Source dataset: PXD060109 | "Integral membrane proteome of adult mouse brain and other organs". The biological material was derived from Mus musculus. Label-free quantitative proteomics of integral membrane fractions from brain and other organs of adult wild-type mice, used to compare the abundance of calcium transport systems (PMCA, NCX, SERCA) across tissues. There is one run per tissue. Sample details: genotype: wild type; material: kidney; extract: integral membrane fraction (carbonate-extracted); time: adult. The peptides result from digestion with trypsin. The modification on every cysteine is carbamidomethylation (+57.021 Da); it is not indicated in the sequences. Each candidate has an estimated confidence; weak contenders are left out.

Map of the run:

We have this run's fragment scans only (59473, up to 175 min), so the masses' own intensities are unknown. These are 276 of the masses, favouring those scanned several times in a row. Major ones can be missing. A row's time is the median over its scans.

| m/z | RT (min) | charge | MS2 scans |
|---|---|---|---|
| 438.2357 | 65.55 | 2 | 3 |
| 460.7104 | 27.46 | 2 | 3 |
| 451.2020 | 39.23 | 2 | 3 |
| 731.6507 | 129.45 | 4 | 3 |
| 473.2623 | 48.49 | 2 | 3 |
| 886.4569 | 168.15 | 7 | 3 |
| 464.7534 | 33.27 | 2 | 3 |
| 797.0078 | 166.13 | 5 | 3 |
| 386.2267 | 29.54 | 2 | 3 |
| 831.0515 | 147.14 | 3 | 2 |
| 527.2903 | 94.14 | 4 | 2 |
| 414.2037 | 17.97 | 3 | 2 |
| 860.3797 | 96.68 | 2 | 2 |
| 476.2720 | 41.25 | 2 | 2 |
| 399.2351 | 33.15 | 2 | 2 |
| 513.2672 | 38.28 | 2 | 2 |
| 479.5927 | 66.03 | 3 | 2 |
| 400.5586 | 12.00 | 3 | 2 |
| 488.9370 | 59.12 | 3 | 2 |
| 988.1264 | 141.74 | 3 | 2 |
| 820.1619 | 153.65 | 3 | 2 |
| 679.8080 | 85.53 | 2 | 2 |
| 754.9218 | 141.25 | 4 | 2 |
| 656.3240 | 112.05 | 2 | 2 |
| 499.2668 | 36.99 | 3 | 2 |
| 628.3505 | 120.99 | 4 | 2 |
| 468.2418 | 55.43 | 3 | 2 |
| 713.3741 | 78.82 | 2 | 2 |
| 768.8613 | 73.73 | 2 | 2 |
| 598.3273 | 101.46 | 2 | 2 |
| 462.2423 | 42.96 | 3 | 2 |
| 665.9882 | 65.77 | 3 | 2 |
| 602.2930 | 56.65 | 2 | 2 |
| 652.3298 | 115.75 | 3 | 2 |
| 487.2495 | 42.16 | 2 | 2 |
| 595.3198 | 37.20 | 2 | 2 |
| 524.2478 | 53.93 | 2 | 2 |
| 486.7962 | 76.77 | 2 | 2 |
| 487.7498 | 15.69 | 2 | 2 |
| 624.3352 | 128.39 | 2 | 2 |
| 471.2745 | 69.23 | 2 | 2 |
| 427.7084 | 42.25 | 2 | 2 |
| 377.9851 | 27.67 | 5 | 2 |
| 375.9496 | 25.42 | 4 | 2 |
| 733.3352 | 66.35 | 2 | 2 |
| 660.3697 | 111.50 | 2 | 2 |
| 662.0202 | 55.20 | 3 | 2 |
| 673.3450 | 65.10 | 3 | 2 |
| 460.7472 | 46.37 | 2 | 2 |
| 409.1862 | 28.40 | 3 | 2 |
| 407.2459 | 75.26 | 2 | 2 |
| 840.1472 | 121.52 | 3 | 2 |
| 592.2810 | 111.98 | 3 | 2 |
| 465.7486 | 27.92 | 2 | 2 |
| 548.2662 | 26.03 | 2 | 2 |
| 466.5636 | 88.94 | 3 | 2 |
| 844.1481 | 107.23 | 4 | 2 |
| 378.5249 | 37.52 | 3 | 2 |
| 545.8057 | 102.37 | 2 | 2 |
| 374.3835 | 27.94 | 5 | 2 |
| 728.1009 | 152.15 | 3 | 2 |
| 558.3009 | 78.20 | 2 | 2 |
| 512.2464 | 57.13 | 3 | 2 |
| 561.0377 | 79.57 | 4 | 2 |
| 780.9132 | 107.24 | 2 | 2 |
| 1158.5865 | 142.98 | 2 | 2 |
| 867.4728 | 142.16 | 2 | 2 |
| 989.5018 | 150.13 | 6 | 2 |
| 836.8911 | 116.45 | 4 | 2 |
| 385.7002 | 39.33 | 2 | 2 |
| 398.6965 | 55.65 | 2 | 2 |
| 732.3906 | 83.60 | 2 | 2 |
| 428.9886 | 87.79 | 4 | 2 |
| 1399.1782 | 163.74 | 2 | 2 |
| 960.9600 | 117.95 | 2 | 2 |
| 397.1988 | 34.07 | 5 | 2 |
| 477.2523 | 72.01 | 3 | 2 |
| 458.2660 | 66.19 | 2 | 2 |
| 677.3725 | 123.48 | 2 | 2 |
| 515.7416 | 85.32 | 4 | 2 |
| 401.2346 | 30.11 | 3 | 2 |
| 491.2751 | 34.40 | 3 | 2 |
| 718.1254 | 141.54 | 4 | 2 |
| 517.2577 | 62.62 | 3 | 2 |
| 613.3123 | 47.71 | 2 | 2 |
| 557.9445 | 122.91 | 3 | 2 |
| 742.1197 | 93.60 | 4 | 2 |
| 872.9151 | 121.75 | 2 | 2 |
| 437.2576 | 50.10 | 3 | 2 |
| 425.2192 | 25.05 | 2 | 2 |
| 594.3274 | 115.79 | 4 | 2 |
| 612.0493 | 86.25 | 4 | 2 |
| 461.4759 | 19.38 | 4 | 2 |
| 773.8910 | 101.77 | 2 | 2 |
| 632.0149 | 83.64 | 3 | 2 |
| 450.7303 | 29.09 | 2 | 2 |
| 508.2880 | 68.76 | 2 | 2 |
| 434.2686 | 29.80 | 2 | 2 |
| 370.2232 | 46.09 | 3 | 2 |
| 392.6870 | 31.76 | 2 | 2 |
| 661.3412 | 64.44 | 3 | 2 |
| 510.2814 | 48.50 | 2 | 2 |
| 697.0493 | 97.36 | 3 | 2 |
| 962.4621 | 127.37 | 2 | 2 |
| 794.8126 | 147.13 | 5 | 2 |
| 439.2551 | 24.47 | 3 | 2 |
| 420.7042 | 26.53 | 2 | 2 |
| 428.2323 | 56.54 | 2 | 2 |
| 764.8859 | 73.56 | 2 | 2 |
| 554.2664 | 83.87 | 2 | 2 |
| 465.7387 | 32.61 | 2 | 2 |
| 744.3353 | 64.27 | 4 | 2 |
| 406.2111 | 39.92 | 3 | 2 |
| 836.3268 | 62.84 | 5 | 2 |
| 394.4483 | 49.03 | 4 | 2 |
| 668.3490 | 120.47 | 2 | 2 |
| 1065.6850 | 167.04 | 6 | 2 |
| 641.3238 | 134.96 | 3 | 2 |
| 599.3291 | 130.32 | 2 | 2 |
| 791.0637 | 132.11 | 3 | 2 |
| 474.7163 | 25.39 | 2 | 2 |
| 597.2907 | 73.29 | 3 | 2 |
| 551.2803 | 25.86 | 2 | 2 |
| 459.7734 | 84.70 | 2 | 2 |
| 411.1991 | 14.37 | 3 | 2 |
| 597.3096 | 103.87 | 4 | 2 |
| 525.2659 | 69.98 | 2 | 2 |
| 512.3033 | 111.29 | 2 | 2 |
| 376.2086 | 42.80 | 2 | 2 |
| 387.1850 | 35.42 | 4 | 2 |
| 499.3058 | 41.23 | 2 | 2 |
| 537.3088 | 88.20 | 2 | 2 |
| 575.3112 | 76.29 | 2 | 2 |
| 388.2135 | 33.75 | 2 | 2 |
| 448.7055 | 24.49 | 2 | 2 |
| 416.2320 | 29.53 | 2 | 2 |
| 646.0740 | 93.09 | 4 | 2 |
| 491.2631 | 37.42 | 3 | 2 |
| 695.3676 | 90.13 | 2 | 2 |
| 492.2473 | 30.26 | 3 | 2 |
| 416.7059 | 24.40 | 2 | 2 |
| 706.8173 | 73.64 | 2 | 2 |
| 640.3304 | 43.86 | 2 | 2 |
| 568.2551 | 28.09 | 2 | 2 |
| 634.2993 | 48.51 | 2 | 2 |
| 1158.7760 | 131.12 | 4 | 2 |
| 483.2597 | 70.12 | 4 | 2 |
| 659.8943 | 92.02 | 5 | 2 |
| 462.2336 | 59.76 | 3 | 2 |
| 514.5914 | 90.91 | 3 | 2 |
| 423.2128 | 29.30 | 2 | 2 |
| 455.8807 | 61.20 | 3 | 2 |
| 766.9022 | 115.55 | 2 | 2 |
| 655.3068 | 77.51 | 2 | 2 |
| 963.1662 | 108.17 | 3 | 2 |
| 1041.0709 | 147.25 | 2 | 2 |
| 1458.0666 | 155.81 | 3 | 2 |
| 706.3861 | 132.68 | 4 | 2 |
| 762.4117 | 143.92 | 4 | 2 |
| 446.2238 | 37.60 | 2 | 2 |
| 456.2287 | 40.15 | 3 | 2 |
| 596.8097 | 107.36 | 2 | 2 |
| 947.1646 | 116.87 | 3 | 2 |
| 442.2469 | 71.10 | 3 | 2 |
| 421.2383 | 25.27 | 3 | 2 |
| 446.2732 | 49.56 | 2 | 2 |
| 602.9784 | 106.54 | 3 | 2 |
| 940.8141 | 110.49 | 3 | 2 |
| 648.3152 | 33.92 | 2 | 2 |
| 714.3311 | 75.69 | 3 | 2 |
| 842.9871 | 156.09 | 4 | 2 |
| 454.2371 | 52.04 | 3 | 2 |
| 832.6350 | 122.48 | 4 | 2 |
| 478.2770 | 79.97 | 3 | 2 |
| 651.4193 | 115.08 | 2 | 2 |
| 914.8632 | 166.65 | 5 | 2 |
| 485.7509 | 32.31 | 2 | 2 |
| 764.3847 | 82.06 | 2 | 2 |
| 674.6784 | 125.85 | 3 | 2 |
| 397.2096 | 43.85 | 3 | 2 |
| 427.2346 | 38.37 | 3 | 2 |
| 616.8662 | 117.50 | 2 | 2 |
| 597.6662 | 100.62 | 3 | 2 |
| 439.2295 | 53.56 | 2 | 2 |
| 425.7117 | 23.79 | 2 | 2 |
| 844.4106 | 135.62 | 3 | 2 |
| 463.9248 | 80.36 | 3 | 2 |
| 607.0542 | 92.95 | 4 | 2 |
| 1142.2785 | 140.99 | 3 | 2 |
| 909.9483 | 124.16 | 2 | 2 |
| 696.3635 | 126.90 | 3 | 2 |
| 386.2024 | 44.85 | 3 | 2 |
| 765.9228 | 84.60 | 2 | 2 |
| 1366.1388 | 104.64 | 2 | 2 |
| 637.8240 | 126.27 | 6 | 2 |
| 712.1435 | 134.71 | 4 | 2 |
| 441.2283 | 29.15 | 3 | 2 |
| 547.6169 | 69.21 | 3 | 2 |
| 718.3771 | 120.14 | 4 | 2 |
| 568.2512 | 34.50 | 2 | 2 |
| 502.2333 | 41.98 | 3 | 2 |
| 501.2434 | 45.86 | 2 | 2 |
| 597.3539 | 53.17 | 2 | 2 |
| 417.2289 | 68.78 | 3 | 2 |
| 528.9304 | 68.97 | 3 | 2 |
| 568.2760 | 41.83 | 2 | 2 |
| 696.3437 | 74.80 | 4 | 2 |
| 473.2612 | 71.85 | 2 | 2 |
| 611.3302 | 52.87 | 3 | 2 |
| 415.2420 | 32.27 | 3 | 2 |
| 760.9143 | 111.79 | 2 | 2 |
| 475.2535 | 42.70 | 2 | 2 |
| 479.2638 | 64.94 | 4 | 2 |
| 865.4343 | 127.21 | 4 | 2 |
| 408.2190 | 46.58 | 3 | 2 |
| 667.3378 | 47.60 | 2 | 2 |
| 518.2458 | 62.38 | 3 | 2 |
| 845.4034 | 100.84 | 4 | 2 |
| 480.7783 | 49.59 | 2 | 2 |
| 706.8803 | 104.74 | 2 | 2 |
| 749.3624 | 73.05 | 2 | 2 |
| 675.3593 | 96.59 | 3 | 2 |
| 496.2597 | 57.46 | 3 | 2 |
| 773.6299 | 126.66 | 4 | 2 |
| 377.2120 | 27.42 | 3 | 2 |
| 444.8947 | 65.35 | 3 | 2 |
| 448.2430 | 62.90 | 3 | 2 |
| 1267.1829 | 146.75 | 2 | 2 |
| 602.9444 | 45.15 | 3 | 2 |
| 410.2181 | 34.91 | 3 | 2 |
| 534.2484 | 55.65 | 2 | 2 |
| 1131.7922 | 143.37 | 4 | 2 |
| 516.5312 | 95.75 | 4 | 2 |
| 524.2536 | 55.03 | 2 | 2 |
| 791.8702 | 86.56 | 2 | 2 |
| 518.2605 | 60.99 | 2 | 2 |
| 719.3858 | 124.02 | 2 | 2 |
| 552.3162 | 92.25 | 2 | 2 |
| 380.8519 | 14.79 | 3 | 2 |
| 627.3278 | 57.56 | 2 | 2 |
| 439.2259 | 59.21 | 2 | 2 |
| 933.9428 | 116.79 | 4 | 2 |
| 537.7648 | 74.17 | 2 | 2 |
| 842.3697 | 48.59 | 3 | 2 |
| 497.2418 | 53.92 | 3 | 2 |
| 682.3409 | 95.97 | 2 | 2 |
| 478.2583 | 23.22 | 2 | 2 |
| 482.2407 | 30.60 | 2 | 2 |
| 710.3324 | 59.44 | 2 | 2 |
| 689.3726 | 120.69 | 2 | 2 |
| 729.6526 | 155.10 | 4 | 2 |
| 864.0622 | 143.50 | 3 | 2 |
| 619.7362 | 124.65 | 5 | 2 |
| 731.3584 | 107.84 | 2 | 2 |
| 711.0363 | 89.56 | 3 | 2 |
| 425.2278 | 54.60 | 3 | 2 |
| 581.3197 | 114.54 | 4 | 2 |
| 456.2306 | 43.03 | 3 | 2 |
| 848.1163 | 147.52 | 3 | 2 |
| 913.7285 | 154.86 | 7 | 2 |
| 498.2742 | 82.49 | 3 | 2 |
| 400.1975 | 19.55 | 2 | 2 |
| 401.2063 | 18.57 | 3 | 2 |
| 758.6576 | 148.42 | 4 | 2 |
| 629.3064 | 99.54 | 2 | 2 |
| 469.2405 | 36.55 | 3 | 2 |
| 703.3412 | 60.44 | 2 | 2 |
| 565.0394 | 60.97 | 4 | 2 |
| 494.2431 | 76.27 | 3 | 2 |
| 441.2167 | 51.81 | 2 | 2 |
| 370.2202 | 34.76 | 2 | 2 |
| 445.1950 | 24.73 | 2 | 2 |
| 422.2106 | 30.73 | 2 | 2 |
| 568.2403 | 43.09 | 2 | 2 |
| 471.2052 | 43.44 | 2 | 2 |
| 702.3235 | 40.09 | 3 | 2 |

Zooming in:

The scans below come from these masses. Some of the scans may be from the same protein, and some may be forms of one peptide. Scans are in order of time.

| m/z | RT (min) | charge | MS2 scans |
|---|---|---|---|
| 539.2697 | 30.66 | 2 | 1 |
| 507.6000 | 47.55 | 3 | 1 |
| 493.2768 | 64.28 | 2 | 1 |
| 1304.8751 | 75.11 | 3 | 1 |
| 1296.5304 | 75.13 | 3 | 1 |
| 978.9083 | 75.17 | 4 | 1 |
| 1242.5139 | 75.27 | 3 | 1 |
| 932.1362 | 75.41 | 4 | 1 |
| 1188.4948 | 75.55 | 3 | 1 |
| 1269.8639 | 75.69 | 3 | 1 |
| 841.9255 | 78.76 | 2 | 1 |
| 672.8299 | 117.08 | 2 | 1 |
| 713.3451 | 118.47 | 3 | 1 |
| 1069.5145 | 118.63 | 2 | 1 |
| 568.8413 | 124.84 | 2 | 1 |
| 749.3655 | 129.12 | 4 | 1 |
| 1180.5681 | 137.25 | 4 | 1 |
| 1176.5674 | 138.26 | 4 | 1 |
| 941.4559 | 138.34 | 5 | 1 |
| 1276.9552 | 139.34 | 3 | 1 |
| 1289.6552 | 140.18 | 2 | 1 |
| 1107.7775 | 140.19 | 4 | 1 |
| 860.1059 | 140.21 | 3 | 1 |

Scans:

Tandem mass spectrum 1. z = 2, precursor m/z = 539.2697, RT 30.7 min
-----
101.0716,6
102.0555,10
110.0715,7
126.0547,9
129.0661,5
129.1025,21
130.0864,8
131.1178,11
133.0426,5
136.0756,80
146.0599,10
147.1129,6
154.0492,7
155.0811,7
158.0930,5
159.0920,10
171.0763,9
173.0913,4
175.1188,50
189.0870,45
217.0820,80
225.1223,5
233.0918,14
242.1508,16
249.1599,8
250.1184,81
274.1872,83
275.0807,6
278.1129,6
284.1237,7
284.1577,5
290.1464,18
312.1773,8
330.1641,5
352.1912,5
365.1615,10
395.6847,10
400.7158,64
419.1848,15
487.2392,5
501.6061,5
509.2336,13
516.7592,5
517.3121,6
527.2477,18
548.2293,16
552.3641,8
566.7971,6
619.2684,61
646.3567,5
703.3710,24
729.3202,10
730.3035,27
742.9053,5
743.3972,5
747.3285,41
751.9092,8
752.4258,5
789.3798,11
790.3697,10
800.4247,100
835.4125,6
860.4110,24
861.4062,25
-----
Proposed peptide: NYPGEKDVR
Confidence: 99%
From: Sushi domain-containing protein 2 (Susd2, Q9DBX3)
Peak identities:
175.1188 y1
274.1872 y2
517.3121 y4
646.3567 y5
703.3710 y6
352.1912 y6²⁺
800.4247 y7
400.7158 y7²⁺
278.1129 b2
158.0930 y1-NH3
250.1184 a2
155.0811 internal PG
284.1237 internal PGE
527.2477 internal PGEKD
102.0555 immonium E
136.0756 immonium Y

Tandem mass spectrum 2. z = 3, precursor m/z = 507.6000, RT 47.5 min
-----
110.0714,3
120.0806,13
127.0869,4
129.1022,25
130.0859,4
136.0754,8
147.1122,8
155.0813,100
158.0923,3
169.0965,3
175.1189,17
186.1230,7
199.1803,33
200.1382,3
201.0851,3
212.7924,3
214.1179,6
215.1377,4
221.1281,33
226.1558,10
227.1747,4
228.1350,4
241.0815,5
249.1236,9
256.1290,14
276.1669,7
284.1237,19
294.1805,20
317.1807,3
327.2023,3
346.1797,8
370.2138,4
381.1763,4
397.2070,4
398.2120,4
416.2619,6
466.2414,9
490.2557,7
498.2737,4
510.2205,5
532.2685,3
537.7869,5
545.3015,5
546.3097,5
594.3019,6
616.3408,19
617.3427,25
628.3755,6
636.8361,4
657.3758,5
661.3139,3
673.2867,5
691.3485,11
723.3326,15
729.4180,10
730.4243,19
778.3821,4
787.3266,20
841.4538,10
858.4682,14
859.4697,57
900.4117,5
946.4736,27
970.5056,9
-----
Proposed peptide: TFTPKPASPQYQR
Confidence: 99%
From: Sushi domain-containing protein 2 (Susd2, Q9DBX3)
Peak identities:
175.1189 y1
466.2414 y3
594.3019 y4
691.3485 y5
346.1797 y5²⁺
778.3821 y6
946.4736 y8
537.7869 y9²⁺
636.8361 y11²⁺
249.1236 b2
158.0923 y1-NH3
221.1281 a2
256.1290 internal PAS
327.2023 internal TPK
120.0806 immonium F
136.0754 immonium Y

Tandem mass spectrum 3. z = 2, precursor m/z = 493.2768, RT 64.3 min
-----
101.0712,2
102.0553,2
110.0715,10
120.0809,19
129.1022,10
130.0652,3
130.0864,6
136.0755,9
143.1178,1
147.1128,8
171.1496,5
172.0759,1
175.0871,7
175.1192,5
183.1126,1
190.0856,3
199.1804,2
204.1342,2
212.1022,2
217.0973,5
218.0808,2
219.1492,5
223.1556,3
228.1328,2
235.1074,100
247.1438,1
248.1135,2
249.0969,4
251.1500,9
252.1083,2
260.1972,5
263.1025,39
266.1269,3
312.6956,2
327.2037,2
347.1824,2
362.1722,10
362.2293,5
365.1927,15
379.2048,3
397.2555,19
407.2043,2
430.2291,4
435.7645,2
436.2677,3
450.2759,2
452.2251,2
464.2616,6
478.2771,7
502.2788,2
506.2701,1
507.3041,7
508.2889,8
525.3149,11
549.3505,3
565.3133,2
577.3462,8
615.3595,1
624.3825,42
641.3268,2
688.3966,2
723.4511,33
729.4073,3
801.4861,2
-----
Proposed peptide: DFVVQHLK
Confidence: 99%
From: Sushi domain-containing protein 2 (Susd2, Q9DBX3)
Peak identities:
147.1128 y1
260.1972 y2
397.2555 y3
525.3149 y4
624.3825 y5
312.6956 y5²⁺
723.4511 y6
362.2293 y6²⁺
435.7645 y7²⁺
263.1025 b2
362.1722 b3
129.1022 y1-H2O
130.0864 y1-NH3
507.3041 y4-H2O
508.2889 y4-NH3
235.1074 a2
219.1492 internal FV-CO
223.1556 internal HL-CO
228.1328 internal VQ
247.1438 internal FV
251.1500 internal HL
266.1269 internal QH
327.2037 internal VVQ
365.1927 internal VQH
464.2616 internal VVQH
478.2771 internal VQHL
101.0712 immonium Q
110.0715 immonium H
120.0809 immonium F

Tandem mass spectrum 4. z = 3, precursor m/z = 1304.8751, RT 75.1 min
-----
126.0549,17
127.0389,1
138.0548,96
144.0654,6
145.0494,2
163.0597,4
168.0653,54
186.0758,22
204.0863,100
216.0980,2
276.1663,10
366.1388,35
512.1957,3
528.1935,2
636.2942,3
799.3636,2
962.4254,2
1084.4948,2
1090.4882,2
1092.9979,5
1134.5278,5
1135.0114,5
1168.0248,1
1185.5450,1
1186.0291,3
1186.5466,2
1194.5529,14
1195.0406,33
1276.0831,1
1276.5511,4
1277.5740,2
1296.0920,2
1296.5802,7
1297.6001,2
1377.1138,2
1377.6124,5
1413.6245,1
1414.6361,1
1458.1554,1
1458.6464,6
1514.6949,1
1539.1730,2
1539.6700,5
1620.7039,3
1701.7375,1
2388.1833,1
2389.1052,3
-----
Proposed peptide: SQLVN[Glycan:HexNAc3Hex6Fuc1]ETHWQYYGTSDTR
Confidence: 90%
From: Sushi domain-containing protein 2 (Susd2, Q9DBX3)
Peak identities:
276.1663 y2
636.2942 y6
799.3636 y7
962.4254 y8
1090.4882 y9
1276.5511 y10
1413.6245 y11
1514.6949 y12
216.0980 b2
138.0548 HexNAc fragment
144.0654 HexNAc fragment
168.0653 HexNAc-2H2O
186.0758 HexNAc-H2O
204.0863 HexNAc
366.1388 HexHexNAc
512.1957 HexHexNAcFuc
528.1935 Hex2HexNAc
1092.9979 Y0²⁺
1194.5529 Y1²⁺
1296.0920 Y2²⁺
1377.1138 Y3²⁺
1458.1554 Y4²⁺
1539.1730 Y5²⁺
1377.6124 Y3²⁺ M+1
1414.6361 y11 M+1
1539.6700 Y5²⁺ M+1

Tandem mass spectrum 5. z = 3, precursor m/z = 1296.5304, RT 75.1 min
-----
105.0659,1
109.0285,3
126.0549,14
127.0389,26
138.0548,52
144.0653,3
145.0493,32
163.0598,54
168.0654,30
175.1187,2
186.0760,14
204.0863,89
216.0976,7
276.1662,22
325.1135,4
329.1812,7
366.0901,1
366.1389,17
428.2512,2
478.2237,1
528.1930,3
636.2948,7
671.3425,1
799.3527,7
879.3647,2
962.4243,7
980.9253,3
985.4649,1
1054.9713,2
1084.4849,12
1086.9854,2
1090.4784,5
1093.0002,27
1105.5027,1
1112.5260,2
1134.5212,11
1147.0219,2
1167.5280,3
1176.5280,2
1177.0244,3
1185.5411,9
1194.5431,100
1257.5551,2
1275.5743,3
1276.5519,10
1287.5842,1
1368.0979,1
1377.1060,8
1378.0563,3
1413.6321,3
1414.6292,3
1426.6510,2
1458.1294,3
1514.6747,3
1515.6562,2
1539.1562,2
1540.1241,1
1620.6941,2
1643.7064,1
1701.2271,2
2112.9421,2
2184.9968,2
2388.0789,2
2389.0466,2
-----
Proposed peptide: SQLVN[Glycan:HexNAc2Hex8]ETHWQYYGTSDTR
Confidence: 90%
From: Sushi domain-containing protein 2 (Susd2, Q9DBX3)
Peak identities:
175.1187 y1
276.1662 y2
478.2237 y4
636.2948 y6
799.3527 y7
962.4243 y8
1090.4784 y9
1276.5519 y10
1413.6321 y11
1514.6747 y12
1643.7064 y13
879.3647 y14²⁺
985.4649 y16²⁺
216.0976 b2
329.1812 b3
428.2512 b4
671.3425 b6
138.0548 HexNAc fragment
144.0653 HexNAc fragment
168.0654 HexNAc-2H2O
186.0760 HexNAc-H2O
204.0863 HexNAc
366.1389 HexHexNAc
528.1930 Hex2HexNAc
1093.0002 Y0²⁺
1194.5431 Y1²⁺
1377.1060 Y3²⁺
1458.1294 Y4²⁺
1539.1562 Y5²⁺
2184.9968 Y0
2388.0789 Y1
1414.6292 y11 M+1

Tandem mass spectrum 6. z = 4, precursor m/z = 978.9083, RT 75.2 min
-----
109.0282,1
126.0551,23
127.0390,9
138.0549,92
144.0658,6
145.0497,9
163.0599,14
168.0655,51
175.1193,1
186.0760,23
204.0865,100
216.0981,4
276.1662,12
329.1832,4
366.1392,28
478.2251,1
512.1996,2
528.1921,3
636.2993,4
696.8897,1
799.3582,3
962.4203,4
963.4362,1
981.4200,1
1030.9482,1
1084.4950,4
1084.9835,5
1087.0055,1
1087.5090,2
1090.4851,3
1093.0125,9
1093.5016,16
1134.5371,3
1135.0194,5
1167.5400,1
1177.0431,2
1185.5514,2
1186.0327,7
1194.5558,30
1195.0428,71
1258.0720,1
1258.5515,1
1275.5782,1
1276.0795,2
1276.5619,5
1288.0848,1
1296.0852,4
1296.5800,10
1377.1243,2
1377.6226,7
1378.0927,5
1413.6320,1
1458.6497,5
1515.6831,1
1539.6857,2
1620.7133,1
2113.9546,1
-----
Proposed peptide: SQLVN[Glycan:HexNAc3Hex6Fuc1]ETHWQYYGTSDTR
Confidence: 90%
From: Sushi domain-containing protein 2 (Susd2, Q9DBX3)
Peak identities:
175.1193 y1
276.1662 y2
478.2251 y4
636.2993 y6
799.3582 y7
962.4203 y8
1090.4851 y9
1276.5619 y10
1413.6320 y11
216.0981 b2
329.1832 b3
1258.5515 y10-H2O
138.0549 HexNAc fragment
144.0658 HexNAc fragment
168.0655 HexNAc-2H2O
186.0760 HexNAc-H2O
204.0865 HexNAc
366.1392 HexHexNAc
512.1996 HexHexNAcFuc
528.1921 Hex2HexNAc
1093.0125 Y0²⁺
1194.5558 Y1²⁺
1296.0852 Y2²⁺
1377.1243 Y3²⁺
1296.5800 Y2²⁺ M+1
1377.6226 Y3²⁺ M+1

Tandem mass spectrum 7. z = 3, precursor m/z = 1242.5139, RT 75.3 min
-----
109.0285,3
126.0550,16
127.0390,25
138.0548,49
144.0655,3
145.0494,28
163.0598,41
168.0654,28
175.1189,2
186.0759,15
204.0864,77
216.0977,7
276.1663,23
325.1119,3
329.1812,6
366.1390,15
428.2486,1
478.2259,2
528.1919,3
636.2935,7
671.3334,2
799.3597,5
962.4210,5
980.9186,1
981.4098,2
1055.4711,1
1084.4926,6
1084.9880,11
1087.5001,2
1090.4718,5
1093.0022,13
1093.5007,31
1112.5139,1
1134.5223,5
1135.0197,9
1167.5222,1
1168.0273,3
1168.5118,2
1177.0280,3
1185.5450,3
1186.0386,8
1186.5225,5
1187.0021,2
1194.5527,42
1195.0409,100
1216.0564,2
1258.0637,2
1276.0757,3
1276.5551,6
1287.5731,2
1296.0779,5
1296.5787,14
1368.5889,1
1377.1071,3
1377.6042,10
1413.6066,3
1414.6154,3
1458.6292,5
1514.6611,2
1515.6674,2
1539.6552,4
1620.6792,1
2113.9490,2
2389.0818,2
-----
Proposed peptide: SQLVN[Glycan:HexNAc2Hex7]ETHWQYYGTSDTR
Confidence: 90%
From: Sushi domain-containing protein 2 (Susd2, Q9DBX3)
Peak identities:
175.1189 y1
276.1663 y2
478.2259 y4
636.2935 y6
799.3597 y7
962.4210 y8
1090.4718 y9
1276.5551 y10
1413.6066 y11
1514.6611 y12
216.0977 b2
329.1812 b3
428.2486 b4
671.3334 b6
138.0548 HexNAc fragment
144.0655 HexNAc fragment
168.0654 HexNAc-2H2O
186.0759 HexNAc-H2O
204.0864 HexNAc
366.1390 HexHexNAc
528.1919 Hex2HexNAc
1093.0022 Y0²⁺
1296.0779 Y2²⁺
1377.1071 Y3²⁺
1093.5007 Y0²⁺ M+1
1296.5787 Y2²⁺ M+1
1414.6154 y11 M+1
1515.6674 y12 M+1

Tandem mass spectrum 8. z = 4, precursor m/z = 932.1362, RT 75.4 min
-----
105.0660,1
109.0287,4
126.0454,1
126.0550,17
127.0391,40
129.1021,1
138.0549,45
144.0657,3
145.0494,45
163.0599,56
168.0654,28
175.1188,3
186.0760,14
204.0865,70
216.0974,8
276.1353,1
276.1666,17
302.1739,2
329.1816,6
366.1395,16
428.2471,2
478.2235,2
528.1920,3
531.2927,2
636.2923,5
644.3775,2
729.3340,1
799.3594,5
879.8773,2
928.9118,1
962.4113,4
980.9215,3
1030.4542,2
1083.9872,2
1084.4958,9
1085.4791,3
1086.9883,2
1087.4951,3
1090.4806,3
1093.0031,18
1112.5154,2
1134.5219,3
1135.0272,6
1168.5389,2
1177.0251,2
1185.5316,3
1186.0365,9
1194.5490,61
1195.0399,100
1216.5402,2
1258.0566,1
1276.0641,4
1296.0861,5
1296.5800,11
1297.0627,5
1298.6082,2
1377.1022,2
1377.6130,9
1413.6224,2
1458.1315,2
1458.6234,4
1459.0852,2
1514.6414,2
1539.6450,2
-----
Proposed peptide: SQLVN[Glycan:HexNAc2Hex7]ETHWQYYGTSDTR
Confidence: 90%
From: Sushi domain-containing protein 2 (Susd2, Q9DBX3)
Peak identities:
175.1188 y1
276.1666 y2
478.2235 y4
636.2923 y6
799.3594 y7
962.4113 y8
1090.4806 y9
1413.6224 y11
1514.6414 y12
928.9118 y15²⁺
216.0974 b2
329.1816 b3
428.2471 b4
138.0549 HexNAc fragment
144.0657 HexNAc fragment
168.0654 HexNAc-2H2O
186.0760 HexNAc-H2O
204.0865 HexNAc
366.1395 HexHexNAc
528.1920 Hex2HexNAc
1093.0031 Y0²⁺
1194.5490 Y1²⁺
1296.0861 Y2²⁺
1377.1022 Y3²⁺
1458.1315 Y4²⁺
1296.5800 Y2²⁺ M+1
1458.6234 Y4²⁺ M+1

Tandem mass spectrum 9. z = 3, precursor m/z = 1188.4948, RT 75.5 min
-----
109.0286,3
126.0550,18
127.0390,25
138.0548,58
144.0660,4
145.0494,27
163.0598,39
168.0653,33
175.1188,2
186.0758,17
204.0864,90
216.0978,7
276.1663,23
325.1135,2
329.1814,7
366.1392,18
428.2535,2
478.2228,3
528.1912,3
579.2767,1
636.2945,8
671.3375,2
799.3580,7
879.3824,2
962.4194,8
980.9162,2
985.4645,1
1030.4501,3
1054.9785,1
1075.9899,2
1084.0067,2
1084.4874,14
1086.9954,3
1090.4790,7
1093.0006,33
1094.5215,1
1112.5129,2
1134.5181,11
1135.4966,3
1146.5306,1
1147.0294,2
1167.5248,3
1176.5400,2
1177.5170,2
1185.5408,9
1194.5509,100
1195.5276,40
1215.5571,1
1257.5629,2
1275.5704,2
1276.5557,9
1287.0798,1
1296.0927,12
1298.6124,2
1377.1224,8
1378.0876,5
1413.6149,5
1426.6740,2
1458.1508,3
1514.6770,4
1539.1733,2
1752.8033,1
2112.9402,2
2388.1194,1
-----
Proposed peptide: SQLVN[Glycan:HexNAc2Hex6]ETHWQYYGTSDTR
Confidence: 90%
From: Sushi domain-containing protein 2 (Susd2, Q9DBX3)
Peak identities:
175.1188 y1
276.1663 y2
478.2228 y4
579.2767 y5
636.2945 y6
799.3580 y7
962.4194 y8
1090.4790 y9
1276.5557 y10
1413.6149 y11
1514.6770 y12
879.3824 y14²⁺
985.4645 y16²⁺
216.0978 b2
329.1814 b3
428.2535 b4
671.3375 b6
138.0548 HexNAc fragment
144.0660 HexNAc fragment
168.0653 HexNAc-2H2O
186.0758 HexNAc-H2O
204.0864 HexNAc
366.1392 HexHexNAc
528.1912 Hex2HexNAc
1093.0006 Y0²⁺
1194.5509 Y1²⁺
1296.0927 Y2²⁺
1377.1224 Y3²⁺
1458.1508 Y4²⁺
1539.1733 Y5²⁺

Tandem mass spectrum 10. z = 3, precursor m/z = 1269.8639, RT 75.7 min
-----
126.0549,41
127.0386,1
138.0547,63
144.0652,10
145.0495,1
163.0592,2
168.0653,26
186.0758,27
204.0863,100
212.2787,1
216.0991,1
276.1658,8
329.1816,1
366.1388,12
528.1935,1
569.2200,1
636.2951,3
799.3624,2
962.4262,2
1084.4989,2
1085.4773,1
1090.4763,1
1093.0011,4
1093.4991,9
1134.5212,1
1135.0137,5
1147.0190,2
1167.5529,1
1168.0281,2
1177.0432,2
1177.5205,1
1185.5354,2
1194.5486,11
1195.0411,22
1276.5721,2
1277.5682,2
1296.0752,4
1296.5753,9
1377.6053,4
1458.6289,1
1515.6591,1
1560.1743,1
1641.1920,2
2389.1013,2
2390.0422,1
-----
Proposed peptide: SQLVN[Glycan:HexNAc4Hex5]ETHWQYYGTSDTR
Confidence: 90%
From: Sushi domain-containing protein 2 (Susd2, Q9DBX3)
Peak identities:
276.1658 y2
636.2951 y6
799.3624 y7
962.4262 y8
1090.4763 y9
1276.5721 y10
216.0991 b2
329.1816 b3
138.0547 HexNAc fragment
144.0652 HexNAc fragment
168.0653 HexNAc-2H2O
186.0758 HexNAc-H2O
204.0863 HexNAc
366.1388 HexHexNAc
528.1935 Hex2HexNAc
1093.0011 Y0²⁺
1194.5486 Y1²⁺
1296.0752 Y2²⁺
1093.4991 Y0²⁺ M+1
1195.0411 Y1²⁺ M+1
1277.5682 y10 M+1
1296.5753 Y2²⁺ M+1

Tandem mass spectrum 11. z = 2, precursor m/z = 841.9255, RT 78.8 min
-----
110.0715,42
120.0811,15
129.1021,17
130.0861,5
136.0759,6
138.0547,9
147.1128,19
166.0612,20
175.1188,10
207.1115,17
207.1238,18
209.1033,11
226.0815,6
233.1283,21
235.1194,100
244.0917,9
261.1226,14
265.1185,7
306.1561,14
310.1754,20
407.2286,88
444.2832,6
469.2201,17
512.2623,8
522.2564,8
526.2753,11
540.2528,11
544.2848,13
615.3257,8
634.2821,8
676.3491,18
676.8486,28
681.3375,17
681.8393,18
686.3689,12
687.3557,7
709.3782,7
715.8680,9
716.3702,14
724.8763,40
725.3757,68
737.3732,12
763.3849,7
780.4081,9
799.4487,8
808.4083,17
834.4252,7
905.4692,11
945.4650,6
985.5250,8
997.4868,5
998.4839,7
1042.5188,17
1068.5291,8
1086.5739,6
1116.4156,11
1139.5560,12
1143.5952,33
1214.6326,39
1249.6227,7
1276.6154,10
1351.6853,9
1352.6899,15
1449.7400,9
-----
Proposed peptide: SFPHAGTWLAAHPYK
Confidence: 99%
From: Sushi domain-containing protein 2 (Susd2, Q9DBX3)
Peak identities:
147.1128 y1
310.1754 y2
407.2286 y3
544.2848 y4
615.3257 y5
686.3689 y6
799.4487 y7
985.5250 y8
1086.5739 y9
1143.5952 y10
1214.6326 y11
1351.6853 y12
676.3491 y12²⁺
724.8763 y13²⁺
469.2201 b4
540.2528 b5
997.4868 b9
1068.5291 b10
1139.5560 b11
1276.6154 b12
129.1021 y1-H2O
130.0861 y1-NH3
526.2753 y4-H2O
715.8680 y13-H2O²⁺
716.3702 y13-NH3²⁺
207.1115 a2
512.2623 a5
207.1238 internal PH-CO
209.1033 internal HA
233.1283 internal PY-CO
235.1194 internal PH
261.1226 internal PY
306.1561 internal PHA
110.0715 immonium H
120.0811 immonium F
136.0759 immonium Y
676.8486 y12²⁺ M+1
725.3757 y13²⁺ M+1
1352.6899 y12 M+1

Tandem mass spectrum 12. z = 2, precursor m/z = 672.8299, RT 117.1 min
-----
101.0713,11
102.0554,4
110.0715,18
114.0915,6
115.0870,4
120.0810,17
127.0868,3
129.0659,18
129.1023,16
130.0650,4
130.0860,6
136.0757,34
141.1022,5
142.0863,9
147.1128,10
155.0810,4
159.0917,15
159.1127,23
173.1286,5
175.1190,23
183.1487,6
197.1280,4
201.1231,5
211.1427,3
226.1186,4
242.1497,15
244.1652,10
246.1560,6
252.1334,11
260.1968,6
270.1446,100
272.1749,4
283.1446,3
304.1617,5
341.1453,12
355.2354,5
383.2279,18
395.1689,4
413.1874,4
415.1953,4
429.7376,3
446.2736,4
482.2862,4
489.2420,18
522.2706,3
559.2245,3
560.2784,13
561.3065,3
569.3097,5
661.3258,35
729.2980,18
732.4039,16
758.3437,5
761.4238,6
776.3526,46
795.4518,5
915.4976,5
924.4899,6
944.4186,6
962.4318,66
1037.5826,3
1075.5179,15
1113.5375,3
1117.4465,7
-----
Proposed peptide: not identified

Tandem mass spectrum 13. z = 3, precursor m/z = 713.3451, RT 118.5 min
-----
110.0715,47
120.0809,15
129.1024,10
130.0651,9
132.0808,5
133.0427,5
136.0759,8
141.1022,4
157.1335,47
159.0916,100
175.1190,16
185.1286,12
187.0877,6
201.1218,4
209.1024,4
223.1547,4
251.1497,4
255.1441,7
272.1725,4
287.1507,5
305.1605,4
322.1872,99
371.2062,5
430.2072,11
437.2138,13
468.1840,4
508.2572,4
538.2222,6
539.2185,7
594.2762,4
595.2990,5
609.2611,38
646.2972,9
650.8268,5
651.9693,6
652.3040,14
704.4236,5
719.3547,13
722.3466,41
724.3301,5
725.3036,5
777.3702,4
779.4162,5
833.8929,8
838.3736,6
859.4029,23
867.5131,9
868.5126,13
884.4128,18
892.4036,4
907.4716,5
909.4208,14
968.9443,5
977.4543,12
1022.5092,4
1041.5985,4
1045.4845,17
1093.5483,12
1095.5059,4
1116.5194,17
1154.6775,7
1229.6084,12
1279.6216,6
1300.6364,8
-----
Proposed peptide: ALWTNDHALAWHLGDDFR
Confidence: 99%
From: Sushi domain-containing protein 2 (Susd2, Q9DBX3)
Peak identities:
175.1190 y1
322.1872 y2
437.2138 y3
609.2611 y5
722.3466 y6
859.4029 y7
430.2072 y7²⁺
1045.4845 y8
1116.5194 y9
1229.6084 y10
1300.6364 y11
650.8268 y11²⁺
719.3547 y12²⁺
833.8929 y14²⁺
884.4128 y15²⁺
977.4543 y16²⁺
651.9693 y16³⁺
185.1286 b2
371.2062 b3
838.3736 b7
909.4208 b8
1022.5092 b9
1093.5483 b10
1279.6216 b11
305.1605 y2-NH3
968.9443 y16-NH3²⁺
892.4036 b8-NH3
157.1335 a2
209.1024 internal HA
223.1547 internal HL-CO
251.1497 internal HL
468.1840 internal TNDH
110.0715 immonium H
120.0809 immonium F
159.0916 immonium W
652.3040 y16³⁺ M+1

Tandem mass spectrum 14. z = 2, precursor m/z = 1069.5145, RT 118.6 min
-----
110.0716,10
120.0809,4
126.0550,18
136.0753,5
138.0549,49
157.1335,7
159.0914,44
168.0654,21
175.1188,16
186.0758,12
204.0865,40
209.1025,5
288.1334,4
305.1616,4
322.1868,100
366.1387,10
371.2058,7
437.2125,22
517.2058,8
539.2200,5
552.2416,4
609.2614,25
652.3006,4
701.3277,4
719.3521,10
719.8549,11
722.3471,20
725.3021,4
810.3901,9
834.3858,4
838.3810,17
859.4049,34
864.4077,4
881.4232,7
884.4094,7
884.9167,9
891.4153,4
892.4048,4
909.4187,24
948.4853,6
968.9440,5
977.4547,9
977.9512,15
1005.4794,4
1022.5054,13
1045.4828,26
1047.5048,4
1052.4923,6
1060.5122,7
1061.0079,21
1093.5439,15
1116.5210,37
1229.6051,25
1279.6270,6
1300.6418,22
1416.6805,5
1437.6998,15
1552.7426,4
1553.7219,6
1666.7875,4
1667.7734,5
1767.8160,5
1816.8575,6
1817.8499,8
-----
Same neutral mass as scan 13, at another charge and at about the same time. Recurring here: scan 13's y7, y8, y9, y10, y11, y12²⁺, y15²⁺ and y16²⁺.
Proposed peptide: ALWTNDHALAWHLGDDFR
Confidence: 99%
From: Sushi domain-containing protein 2 (Susd2, Q9DBX3)
Peak identities:
175.1188 y1
322.1868 y2
437.2125 y3
552.2416 y4
609.2614 y5
722.3471 y6
859.4049 y7
1045.4828 y8
1116.5210 y9
1229.6051 y10
1300.6418 y11
1437.6998 y12
719.3521 y12²⁺
1552.7426 y13
1767.8160 y15
884.4094 y15²⁺
977.4547 y16²⁺
371.2058 b3
701.3277 b6
838.3810 b7
909.4187 b8
1022.5054 b9
1093.5439 b10
1279.6270 b11
1416.6805 b12
305.1616 y2-NH3
968.9440 y16-NH3²⁺
891.4153 b8-H2O
1005.4794 b9-NH3
157.1335 a2
810.3901 a7
881.4232 a8
1060.5122 prec-H2O²⁺
1061.0079 prec-NH3²⁺
209.1025 internal HA
288.1334 internal WT
517.2058 internal WTND
110.0716 immonium H
120.0809 immonium F
159.0914 immonium W
719.8549 y12²⁺ M+1
884.9167 y15²⁺ M+1
977.9512 y16²⁺ M+1

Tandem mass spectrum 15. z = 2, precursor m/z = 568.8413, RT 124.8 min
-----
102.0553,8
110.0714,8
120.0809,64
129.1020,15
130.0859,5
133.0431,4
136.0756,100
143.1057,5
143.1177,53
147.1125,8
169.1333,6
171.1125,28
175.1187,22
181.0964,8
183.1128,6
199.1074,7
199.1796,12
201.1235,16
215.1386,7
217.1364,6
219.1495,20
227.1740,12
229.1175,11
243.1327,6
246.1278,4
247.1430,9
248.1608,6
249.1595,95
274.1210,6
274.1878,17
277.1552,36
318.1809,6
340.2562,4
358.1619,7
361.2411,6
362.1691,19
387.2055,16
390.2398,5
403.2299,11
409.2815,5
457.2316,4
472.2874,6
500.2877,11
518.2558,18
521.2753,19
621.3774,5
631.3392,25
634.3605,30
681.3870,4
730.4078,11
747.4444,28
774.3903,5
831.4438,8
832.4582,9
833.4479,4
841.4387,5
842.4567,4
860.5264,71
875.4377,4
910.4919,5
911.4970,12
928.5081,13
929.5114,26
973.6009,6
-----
Proposed peptide: YILLLCLTK
Confidence: 99%
From: Proton-coupled zinc antiporter SLC30A5 (Slc30a5, Q8R4H9)
Peak identities:
147.1125 y1
248.1608 y2
361.2411 y3
521.2753 y4
634.3605 y5
747.4444 y6
860.5264 y7
277.1552 b2
390.2398 b3
129.1020 y1-H2O
130.0859 y1-NH3
249.1595 a2
199.1796 internal IL-CO
215.1386 internal LT
227.1740 internal IL
246.1278 internal LC-CO
274.1210 internal LC
387.2055 internal LLC
500.2877 internal LLLC
133.0431 immonium C(cam)
136.0756 immonium Y

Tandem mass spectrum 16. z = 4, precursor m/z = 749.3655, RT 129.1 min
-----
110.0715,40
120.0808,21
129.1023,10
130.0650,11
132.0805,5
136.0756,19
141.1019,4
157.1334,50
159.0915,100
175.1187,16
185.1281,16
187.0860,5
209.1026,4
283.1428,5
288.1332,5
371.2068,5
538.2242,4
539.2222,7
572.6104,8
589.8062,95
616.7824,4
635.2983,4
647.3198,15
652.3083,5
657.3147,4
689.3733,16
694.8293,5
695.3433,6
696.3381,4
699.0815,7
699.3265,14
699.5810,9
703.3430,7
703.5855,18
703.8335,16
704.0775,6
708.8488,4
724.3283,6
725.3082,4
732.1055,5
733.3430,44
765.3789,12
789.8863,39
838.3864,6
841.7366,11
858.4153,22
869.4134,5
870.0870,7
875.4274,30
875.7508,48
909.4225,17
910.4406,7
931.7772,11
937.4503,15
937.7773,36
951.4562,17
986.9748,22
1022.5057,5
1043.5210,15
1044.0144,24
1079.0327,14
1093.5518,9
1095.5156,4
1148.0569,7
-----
Against scan 14, this peptide measures about 856.42 Da heavier. The peaks in common include that scan's b3, b7, b8, b9, b10 and y1.
Proposed peptide: ALWTNDHALAWHLGDDFRADSVAWAR
Confidence: 99%
From: Sushi domain-containing protein 2 (Susd2, Q9DBX3)
Peak identities:
175.1187 y1
689.3733 y6
875.4274 y8
589.8062 y10²⁺
647.3198 y11²⁺
733.3430 y13²⁺
789.8863 y14²⁺
858.4153 y15²⁺
572.6104 y15³⁺
951.4562 y16²⁺
986.9748 y17²⁺
1043.5210 y18²⁺
1079.0327 y19²⁺
841.7366 y22³⁺
937.4503 y24³⁺
185.1281 b2
371.2068 b3
838.3864 b7
909.4225 b8
1022.5057 b9
1093.5518 b10
708.8488 b12²⁺
765.3789 b13²⁺
157.1334 a2
209.1026 internal HA
288.1332 internal WT
110.0715 immonium H
120.0808 immonium F
159.0915 immonium W
937.7773 y24³⁺ M+1
1044.0144 y18²⁺ M+1

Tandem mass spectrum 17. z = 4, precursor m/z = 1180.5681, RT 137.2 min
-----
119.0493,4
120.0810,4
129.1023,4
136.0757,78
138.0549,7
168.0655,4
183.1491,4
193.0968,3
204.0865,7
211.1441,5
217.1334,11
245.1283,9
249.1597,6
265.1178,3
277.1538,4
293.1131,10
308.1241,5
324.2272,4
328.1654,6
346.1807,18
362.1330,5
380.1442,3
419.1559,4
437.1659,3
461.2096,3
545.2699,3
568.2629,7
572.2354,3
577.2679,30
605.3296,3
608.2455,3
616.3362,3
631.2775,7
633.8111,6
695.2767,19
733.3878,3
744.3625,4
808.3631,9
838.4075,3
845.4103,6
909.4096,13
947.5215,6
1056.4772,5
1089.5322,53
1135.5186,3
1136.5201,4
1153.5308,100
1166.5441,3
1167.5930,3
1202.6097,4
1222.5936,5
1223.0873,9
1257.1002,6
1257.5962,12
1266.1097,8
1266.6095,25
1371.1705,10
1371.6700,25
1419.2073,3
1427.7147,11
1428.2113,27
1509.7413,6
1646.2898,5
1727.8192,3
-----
Proposed peptide: FKESIQTLGYVDDFYQVHCISPLLYESGYIPFTISM[Oxidation]DNGR
Confidence: 90%
From: Sushi domain-containing protein 2 (Susd2, Q9DBX3)
Peak identities:
346.1807 y3
461.2096 y4
608.2455 y5
695.2767 y6
808.3631 y7
909.4096 y8
1056.4772 y9
1153.5308 y10
577.2679 y10²⁺
1266.6095 y11
633.8111 y11²⁺
605.3296 b5
733.3878 b6
947.5215 b8
1167.5930 b10
1222.5936 b20²⁺
1266.1097 b21²⁺
1371.1705 b23²⁺
1427.7147 b24²⁺
631.2775 y6-CH4SO
744.3625 y7-CH4SO
845.4103 y8-CH4SO
1089.5322 y10-CH4SO
1135.5186 y10-H2O
545.2699 y10-CH4SO²⁺
568.2629 y10-H2O²⁺
1202.6097 y11-CH4SO
1509.7413 y14-CH4SO
1257.1002 b21-H2O²⁺
1257.5962 b21-NH3²⁺
1419.2073 b24-NH3²⁺
183.1491 internal PL-CO
211.1441 internal PL
217.1334 internal PF-CO
245.1283 internal PF
249.1597 internal LY-CO
265.1178 internal YE-CO
277.1538 internal LY
293.1131 internal YE
308.1241 internal SGY
324.2272 internal PLL
362.1330 internal YES-H2O
380.1442 internal YES
437.1659 internal YESG
616.3362 internal PLLYE
120.0810 immonium F
136.0757 immonium Y
1136.5201 y10-H2O M+1
1223.0873 b20²⁺ M+1
1371.6700 b23²⁺ M+1
1428.2113 b24²⁺ M+1

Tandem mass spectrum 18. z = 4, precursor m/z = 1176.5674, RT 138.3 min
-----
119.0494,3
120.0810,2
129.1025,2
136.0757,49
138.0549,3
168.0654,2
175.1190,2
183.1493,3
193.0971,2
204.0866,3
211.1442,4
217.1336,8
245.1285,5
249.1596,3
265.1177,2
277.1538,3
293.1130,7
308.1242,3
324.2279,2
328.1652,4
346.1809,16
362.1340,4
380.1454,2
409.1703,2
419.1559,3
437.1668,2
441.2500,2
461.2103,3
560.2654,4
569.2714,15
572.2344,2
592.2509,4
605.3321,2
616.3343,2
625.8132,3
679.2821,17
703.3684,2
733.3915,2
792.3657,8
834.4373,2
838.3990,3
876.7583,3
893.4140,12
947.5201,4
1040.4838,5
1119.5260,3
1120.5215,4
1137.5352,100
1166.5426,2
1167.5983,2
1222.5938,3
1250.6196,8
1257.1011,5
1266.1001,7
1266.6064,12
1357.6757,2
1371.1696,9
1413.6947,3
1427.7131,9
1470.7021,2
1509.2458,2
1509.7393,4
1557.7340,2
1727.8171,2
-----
Compared with scan 17, the neutral mass is about 16.00 Da lighter. Recurring here: that scan's b8, b10, b20²⁺, b21²⁺, b23²⁺, b24²⁺, y3 and y4. Moved by the same mass: scan 17's y5 to 592.2509, y6 to 679.2821, y7 to 792.3657, y8 to 893.4140, y9 to 1040.4838.
Proposed peptide: FKESIQTLGYVDDFYQVHCISPLLYESGYIPFTISMDNGR
Confidence: 99%
From: Sushi domain-containing protein 2 (Susd2, Q9DBX3)
Peak identities:
175.1190 y1
346.1809 y3
461.2103 y4
592.2509 y5
679.2821 y6
792.3657 y7
893.4140 y8
1040.4838 y9
1137.5352 y10
569.2714 y10²⁺
1250.6196 y11
625.8132 y11²⁺
1413.6947 y12
1470.7021 y13
1557.7340 y14
605.3321 b5
733.3915 b6
834.4373 b7
947.5201 b8
1167.5983 b10
1222.5938 b20²⁺
1266.1001 b21²⁺
876.7583 b22³⁺
1371.1696 b23²⁺
1427.7131 b24²⁺
1509.2458 b25²⁺
1119.5260 y10-H2O
560.2654 y10-H2O²⁺
1257.1011 b21-H2O²⁺
183.1493 internal PL-CO
211.1442 internal PL
217.1336 internal PF-CO
245.1285 internal PF
249.1596 internal LY-CO
265.1177 internal YE-CO
277.1538 internal LY
293.1130 internal YE
308.1242 internal SGY
324.2279 internal PLL
362.1340 internal YES-H2O
380.1454 internal YES
437.1668 internal YESG
616.3343 internal PLLYE
703.3684 internal PLLYES
120.0810 immonium F
136.0757 immonium Y
1120.5215 y10-H2O M+1
1266.6064 b21²⁺ M+1
1509.7393 b25²⁺ M+1

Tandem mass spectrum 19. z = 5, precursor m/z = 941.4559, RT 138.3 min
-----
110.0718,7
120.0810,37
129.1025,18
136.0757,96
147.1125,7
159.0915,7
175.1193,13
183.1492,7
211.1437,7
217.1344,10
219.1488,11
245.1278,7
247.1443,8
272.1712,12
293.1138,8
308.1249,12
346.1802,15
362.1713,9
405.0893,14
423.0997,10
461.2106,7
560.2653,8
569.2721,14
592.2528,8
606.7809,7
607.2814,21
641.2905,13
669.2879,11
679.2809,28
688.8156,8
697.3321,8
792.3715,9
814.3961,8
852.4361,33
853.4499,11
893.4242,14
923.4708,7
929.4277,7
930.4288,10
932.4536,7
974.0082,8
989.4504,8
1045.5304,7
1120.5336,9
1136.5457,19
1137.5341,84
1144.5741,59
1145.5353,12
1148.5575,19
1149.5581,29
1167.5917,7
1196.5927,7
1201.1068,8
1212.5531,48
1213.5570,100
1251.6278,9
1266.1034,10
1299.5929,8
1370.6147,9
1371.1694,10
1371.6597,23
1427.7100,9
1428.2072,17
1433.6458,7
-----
The same neutral mass as scan 18, at another charge and at about the same time. The peaks in common include scan 18's y3, y4, y5, y6, y7, y8, y10 and y10²⁺.
Proposed peptide: FKESIQTLGYVDDFYQVHCISPLLYESGYIPFTISMDNGR
Confidence: 90%
From: Sushi domain-containing protein 2 (Susd2, Q9DBX3)
Peak identities:
175.1193 y1
346.1802 y3
461.2106 y4
592.2528 y5
679.2809 y6
792.3715 y7
893.4242 y8
1137.5341 y10
569.2721 y10²⁺
1167.5917 b10
1266.1034 b21²⁺
1371.1694 b23²⁺
1427.7100 b24²⁺
560.2653 y10-H2O²⁺
183.1492 internal PL-CO
211.1437 internal PL
217.1344 internal PF-CO
245.1278 internal PF
293.1138 internal YE
308.1249 internal SGY
110.0718 immonium H
120.0810 immonium F
136.0757 immonium Y
1371.6597 b23²⁺ M+1
1428.2072 b24²⁺ M+1
Likely co-fragmented peptide: VFDSGYPWDMIFM[Oxidation]TR, 2+, precursor 940.92. Ions: b2 247.1443, b3 362.1713, b6 669.2879, y6 814.3961, y7 929.4277, y9 1212.5531

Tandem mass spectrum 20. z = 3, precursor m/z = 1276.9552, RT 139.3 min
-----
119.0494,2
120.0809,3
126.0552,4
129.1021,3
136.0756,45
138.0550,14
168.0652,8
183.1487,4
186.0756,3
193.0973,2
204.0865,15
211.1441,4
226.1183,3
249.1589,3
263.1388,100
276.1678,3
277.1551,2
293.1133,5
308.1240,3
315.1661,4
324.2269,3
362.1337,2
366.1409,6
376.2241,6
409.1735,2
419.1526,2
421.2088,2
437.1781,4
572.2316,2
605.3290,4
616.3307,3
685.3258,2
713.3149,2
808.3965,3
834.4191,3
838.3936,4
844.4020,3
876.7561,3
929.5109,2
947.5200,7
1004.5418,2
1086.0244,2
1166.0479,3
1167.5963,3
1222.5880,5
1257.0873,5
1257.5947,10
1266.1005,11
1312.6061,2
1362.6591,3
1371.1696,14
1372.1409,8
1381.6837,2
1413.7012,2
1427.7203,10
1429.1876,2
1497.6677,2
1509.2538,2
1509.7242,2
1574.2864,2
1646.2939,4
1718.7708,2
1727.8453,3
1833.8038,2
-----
Against scan 18, the neutral mass is about 874.40 Da lighter. Shared peaks include scan 18's b5, b8, b10, b20²⁺, b21²⁺, b23²⁺, b24²⁺ and b25²⁺. Shifted by that mass: that scan's y10 to 263.1388 (y2 here), y11 to 376.2241 (y3 here).
Proposed peptide: FKESIQTLGYVDDFYQVHCISPLLYESGYIPF
Confidence: 99%
From: Sushi domain-containing protein 2 (Susd2, Q9DBX3)
Peak identities:
263.1388 y2
376.2241 y3
276.1678 b2
605.3290 b5
947.5200 b8
1004.5418 b9
1167.5963 b10
1381.6837 b12
1086.0244 b18²⁺
1166.0479 b19²⁺
1222.5880 b20²⁺
1266.1005 b21²⁺
1371.1696 b23²⁺
1427.7203 b24²⁺
1509.2538 b25²⁺
929.5109 b8-H2O
1257.0873 b21-H2O²⁺
1257.5947 b21-NH3²⁺
1362.6591 b23-NH3²⁺
183.1487 internal PL-CO
211.1441 internal PL
249.1589 internal LY-CO
277.1551 internal LY
293.1133 internal YE
308.1240 internal SGY
324.2269 internal PLL
421.2088 internal SGYI
616.3307 internal PLLYE
120.0809 immonium F
136.0756 immonium Y

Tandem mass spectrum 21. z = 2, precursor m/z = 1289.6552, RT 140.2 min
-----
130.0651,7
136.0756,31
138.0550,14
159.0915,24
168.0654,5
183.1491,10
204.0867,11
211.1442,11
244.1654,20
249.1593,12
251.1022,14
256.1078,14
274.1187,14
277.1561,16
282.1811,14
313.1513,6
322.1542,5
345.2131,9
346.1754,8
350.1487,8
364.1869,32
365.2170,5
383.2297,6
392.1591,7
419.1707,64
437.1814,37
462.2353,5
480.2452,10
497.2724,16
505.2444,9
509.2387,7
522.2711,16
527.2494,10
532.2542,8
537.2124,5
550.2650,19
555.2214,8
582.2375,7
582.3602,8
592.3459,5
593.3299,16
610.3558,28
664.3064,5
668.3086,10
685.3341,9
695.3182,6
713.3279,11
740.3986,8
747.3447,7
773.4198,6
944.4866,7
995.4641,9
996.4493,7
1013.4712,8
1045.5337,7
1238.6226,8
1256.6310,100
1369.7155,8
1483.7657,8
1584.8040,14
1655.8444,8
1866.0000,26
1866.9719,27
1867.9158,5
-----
Proposed peptide: WSYLYPLATNIPNTGFFTFTPK
Confidence: 99%
From: Sushi domain-containing protein 2 (Susd2, Q9DBX3)
Peak identities:
244.1654 y2
345.2131 y3
593.3299 y5
740.3986 y6
944.4866 y8
1045.5337 y9
1256.6310 y11
1369.7155 y12
1483.7657 y13
1584.8040 y14
1655.8444 y15
274.1187 b2
437.1814 b3
550.2650 b4
713.3279 b5
1238.6226 y11-H2O
256.1078 b2-H2O
419.1707 b3-H2O
532.2542 b4-H2O
695.3182 b5-H2O
522.2711 a4
685.3341 a5
183.1491 internal PL-CO
211.1442 internal PL
249.1593 internal YL-CO
251.1022 internal SY
277.1561 internal YL
282.1811 internal PLA
313.1513 internal PNT
346.1754 internal FTP
364.1869 internal SYL
383.2297 internal PLAT
497.2724 internal PLATN
527.2494 internal SYLY
610.3558 internal PLATNI
664.3064 internal PNTGFF
136.0756 immonium Y
159.0915 immonium W

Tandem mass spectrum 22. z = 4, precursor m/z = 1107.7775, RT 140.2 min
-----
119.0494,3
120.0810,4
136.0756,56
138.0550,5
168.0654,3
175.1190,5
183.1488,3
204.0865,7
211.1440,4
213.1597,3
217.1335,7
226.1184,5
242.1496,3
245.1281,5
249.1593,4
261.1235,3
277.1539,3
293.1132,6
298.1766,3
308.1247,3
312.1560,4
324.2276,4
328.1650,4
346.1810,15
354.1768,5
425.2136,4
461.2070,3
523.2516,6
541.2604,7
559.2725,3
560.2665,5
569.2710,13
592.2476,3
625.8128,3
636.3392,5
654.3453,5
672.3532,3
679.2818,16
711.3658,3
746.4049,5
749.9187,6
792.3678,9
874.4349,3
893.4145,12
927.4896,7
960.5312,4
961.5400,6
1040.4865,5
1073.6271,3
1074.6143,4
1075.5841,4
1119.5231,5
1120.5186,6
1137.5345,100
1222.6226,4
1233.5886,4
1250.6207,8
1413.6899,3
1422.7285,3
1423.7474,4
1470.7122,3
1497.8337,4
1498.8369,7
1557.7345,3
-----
Relative to scan 18, this peptide measures about 275.16 Da lighter. Shared peaks include scan 18's y9, y10, y10²⁺, y11, y11²⁺, y12, y13 and y14. Moved by the same mass, divided by the ion's charge: scan 18's b7 to 559.2725 (b5 here), b8 to 672.3532 (b6 here), b23²⁺ to 1233.5886 (b21²⁺ here).
Proposed peptide: ESIQTLGYVDDFYQVHCISPLLYESGYIPFTISMDNGR
Confidence: 90%
From: Sushi domain-containing protein 2 (Susd2, Q9DBX3)
Peak identities:
175.1190 y1
346.1810 y3
461.2070 y4
592.2476 y5
679.2818 y6
792.3678 y7
893.4145 y8
1040.4865 y9
1137.5345 y10
569.2710 y10²⁺
1250.6207 y11
625.8128 y11²⁺
1413.6899 y12
1470.7122 y13
1557.7345 y14
559.2725 b5
672.3532 b6
1233.5886 b21²⁺
1119.5231 y10-H2O
1120.5186 y10-NH3
560.2665 y10-H2O²⁺
312.1560 b3-H2O
541.2604 b5-H2O
654.3453 b6-H2O
711.3658 b7-H2O
874.4349 b8-H2O
183.1488 internal PL-CO
211.1440 internal PL
217.1335 internal PF-CO
242.1496 internal IQ
245.1281 internal PF
249.1593 internal LY-CO
277.1539 internal LY
293.1132 internal YE
298.1766 internal ISP
308.1247 internal SGY
324.2276 internal PLL
120.0810 immonium F
136.0756 immonium Y

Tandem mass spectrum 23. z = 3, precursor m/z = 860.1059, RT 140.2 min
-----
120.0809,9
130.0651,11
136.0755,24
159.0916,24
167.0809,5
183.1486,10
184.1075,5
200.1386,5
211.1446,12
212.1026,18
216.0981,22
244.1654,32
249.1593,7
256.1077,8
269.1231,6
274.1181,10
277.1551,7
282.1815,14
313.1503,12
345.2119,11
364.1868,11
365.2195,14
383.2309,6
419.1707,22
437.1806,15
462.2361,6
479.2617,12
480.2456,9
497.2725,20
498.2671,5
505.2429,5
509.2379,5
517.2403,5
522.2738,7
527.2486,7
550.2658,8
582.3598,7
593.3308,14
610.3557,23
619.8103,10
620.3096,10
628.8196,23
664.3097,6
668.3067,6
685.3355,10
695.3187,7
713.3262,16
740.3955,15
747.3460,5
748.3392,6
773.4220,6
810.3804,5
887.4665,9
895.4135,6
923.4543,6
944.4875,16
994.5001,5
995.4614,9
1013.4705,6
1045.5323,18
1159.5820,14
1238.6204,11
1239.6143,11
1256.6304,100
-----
The same neutral mass as scan 21, in a different charge state and at about the same time. The peaks in common include that scan's b5, y2, y3, y5, y6, y8, y9 and y11.
Proposed peptide: WSYLYPLATNIPNTGFFTFTPK
Confidence: 99%
From: Sushi domain-containing protein 2 (Susd2, Q9DBX3)
Peak identities:
244.1654 y2
345.2119 y3
593.3308 y5
740.3955 y6
887.4665 y7
944.4875 y8
1045.5323 y9
1159.5820 y10
1256.6304 y11
628.8196 y11²⁺
274.1181 b2
437.1806 b3
550.2658 b4
713.3262 b5
810.3804 b6
994.5001 b8
1238.6204 y11-H2O
1239.6143 y11-NH3
619.8103 y11-H2O²⁺
620.3096 y11-NH3²⁺
256.1077 b2-H2O
419.1707 b3-H2O
695.3187 b5-H2O
522.2738 a4
685.3355 a5
183.1486 internal PL-CO
184.1075 internal PN-CO
211.1446 internal PL
212.1026 internal PN
216.0981 internal TN
249.1593 internal YL-CO
277.1551 internal YL
282.1815 internal PLA
313.1503 internal PNT
364.1868 internal SYL
383.2309 internal PLAT
497.2725 internal PLATN
517.2403 internal PNTGF
527.2486 internal SYLY
610.3557 internal PLATNI
664.3097 internal PNTGFF
120.0809 immonium F
136.0755 immonium Y
159.0916 immonium W

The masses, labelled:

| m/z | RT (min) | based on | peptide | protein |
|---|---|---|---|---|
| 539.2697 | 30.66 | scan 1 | NYPGEKDVR | Susd2 |
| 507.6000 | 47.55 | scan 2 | TFTPKPASPQYQR | Susd2 |
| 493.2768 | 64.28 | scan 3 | DFVVQHLK | Susd2 |
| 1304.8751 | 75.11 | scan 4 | SQLVN[Glycan:HexNAc3Hex6Fuc1]ETHWQYYGTSDTR | Susd2 |
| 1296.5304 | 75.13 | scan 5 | SQLVN[Glycan:HexNAc2Hex8]ETHWQYYGTSDTR | Susd2 |
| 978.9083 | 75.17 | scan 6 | SQLVN[Glycan:HexNAc3Hex6Fuc1]ETHWQYYGTSDTR | Susd2 |
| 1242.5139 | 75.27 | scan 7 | SQLVN[Glycan:HexNAc2Hex7]ETHWQYYGTSDTR | Susd2 |
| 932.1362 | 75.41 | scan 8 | SQLVN[Glycan:HexNAc2Hex7]ETHWQYYGTSDTR | Susd2 |
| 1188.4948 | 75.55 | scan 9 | SQLVN[Glycan:HexNAc2Hex6]ETHWQYYGTSDTR | Susd2 |
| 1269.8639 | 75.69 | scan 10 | SQLVN[Glycan:HexNAc4Hex5]ETHWQYYGTSDTR | Susd2 |
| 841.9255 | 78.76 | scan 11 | SFPHAGTWLAAHPYK | Susd2 |
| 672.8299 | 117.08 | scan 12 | no label | - |
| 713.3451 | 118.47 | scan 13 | ALWTNDHALAWHLGDDFR | Susd2 |
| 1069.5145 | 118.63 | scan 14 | ALWTNDHALAWHLGDDFR | Susd2 |
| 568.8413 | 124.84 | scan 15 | YILLLCLTK | Slc30a5 |
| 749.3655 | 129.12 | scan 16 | ALWTNDHALAWHLGDDFRADSVAWAR | Susd2 |
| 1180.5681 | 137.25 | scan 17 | FKESIQTLGYVDDFYQVHCISPLLYESGYIPFTISM[Oxidation]DNGR | Susd2 |
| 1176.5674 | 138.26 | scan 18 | FKESIQTLGYVDDFYQVHCISPLLYESGYIPFTISMDNGR | Susd2 |
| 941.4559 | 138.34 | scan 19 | FKESIQTLGYVDDFYQVHCISPLLYESGYIPFTISMDNGR | Susd2 |
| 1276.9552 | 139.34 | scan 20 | FKESIQTLGYVDDFYQVHCISPLLYESGYIPF | Susd2 |
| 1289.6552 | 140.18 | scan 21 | WSYLYPLATNIPNTGFFTFTPK | Susd2 |
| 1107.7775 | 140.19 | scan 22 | ESIQTLGYVDDFYQVHCISPLLYESGYIPFTISMDNGR | Susd2 |
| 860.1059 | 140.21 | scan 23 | WSYLYPLATNIPNTGFFTFTPK | Susd2 |

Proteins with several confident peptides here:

- Scans 1, 2, 3, 4, 5, 6, 7, 8, 9, 10, 11, 13, 14, 16, 17, 18, 19, 20, 21, 22 and 23: 11 peptides of Sushi domain-containing protein 2 (Susd2, Q9DBX3). These scans cover residues 75-82, 94-148, 155-172, 211-240 and 253-287 of its 820 residues.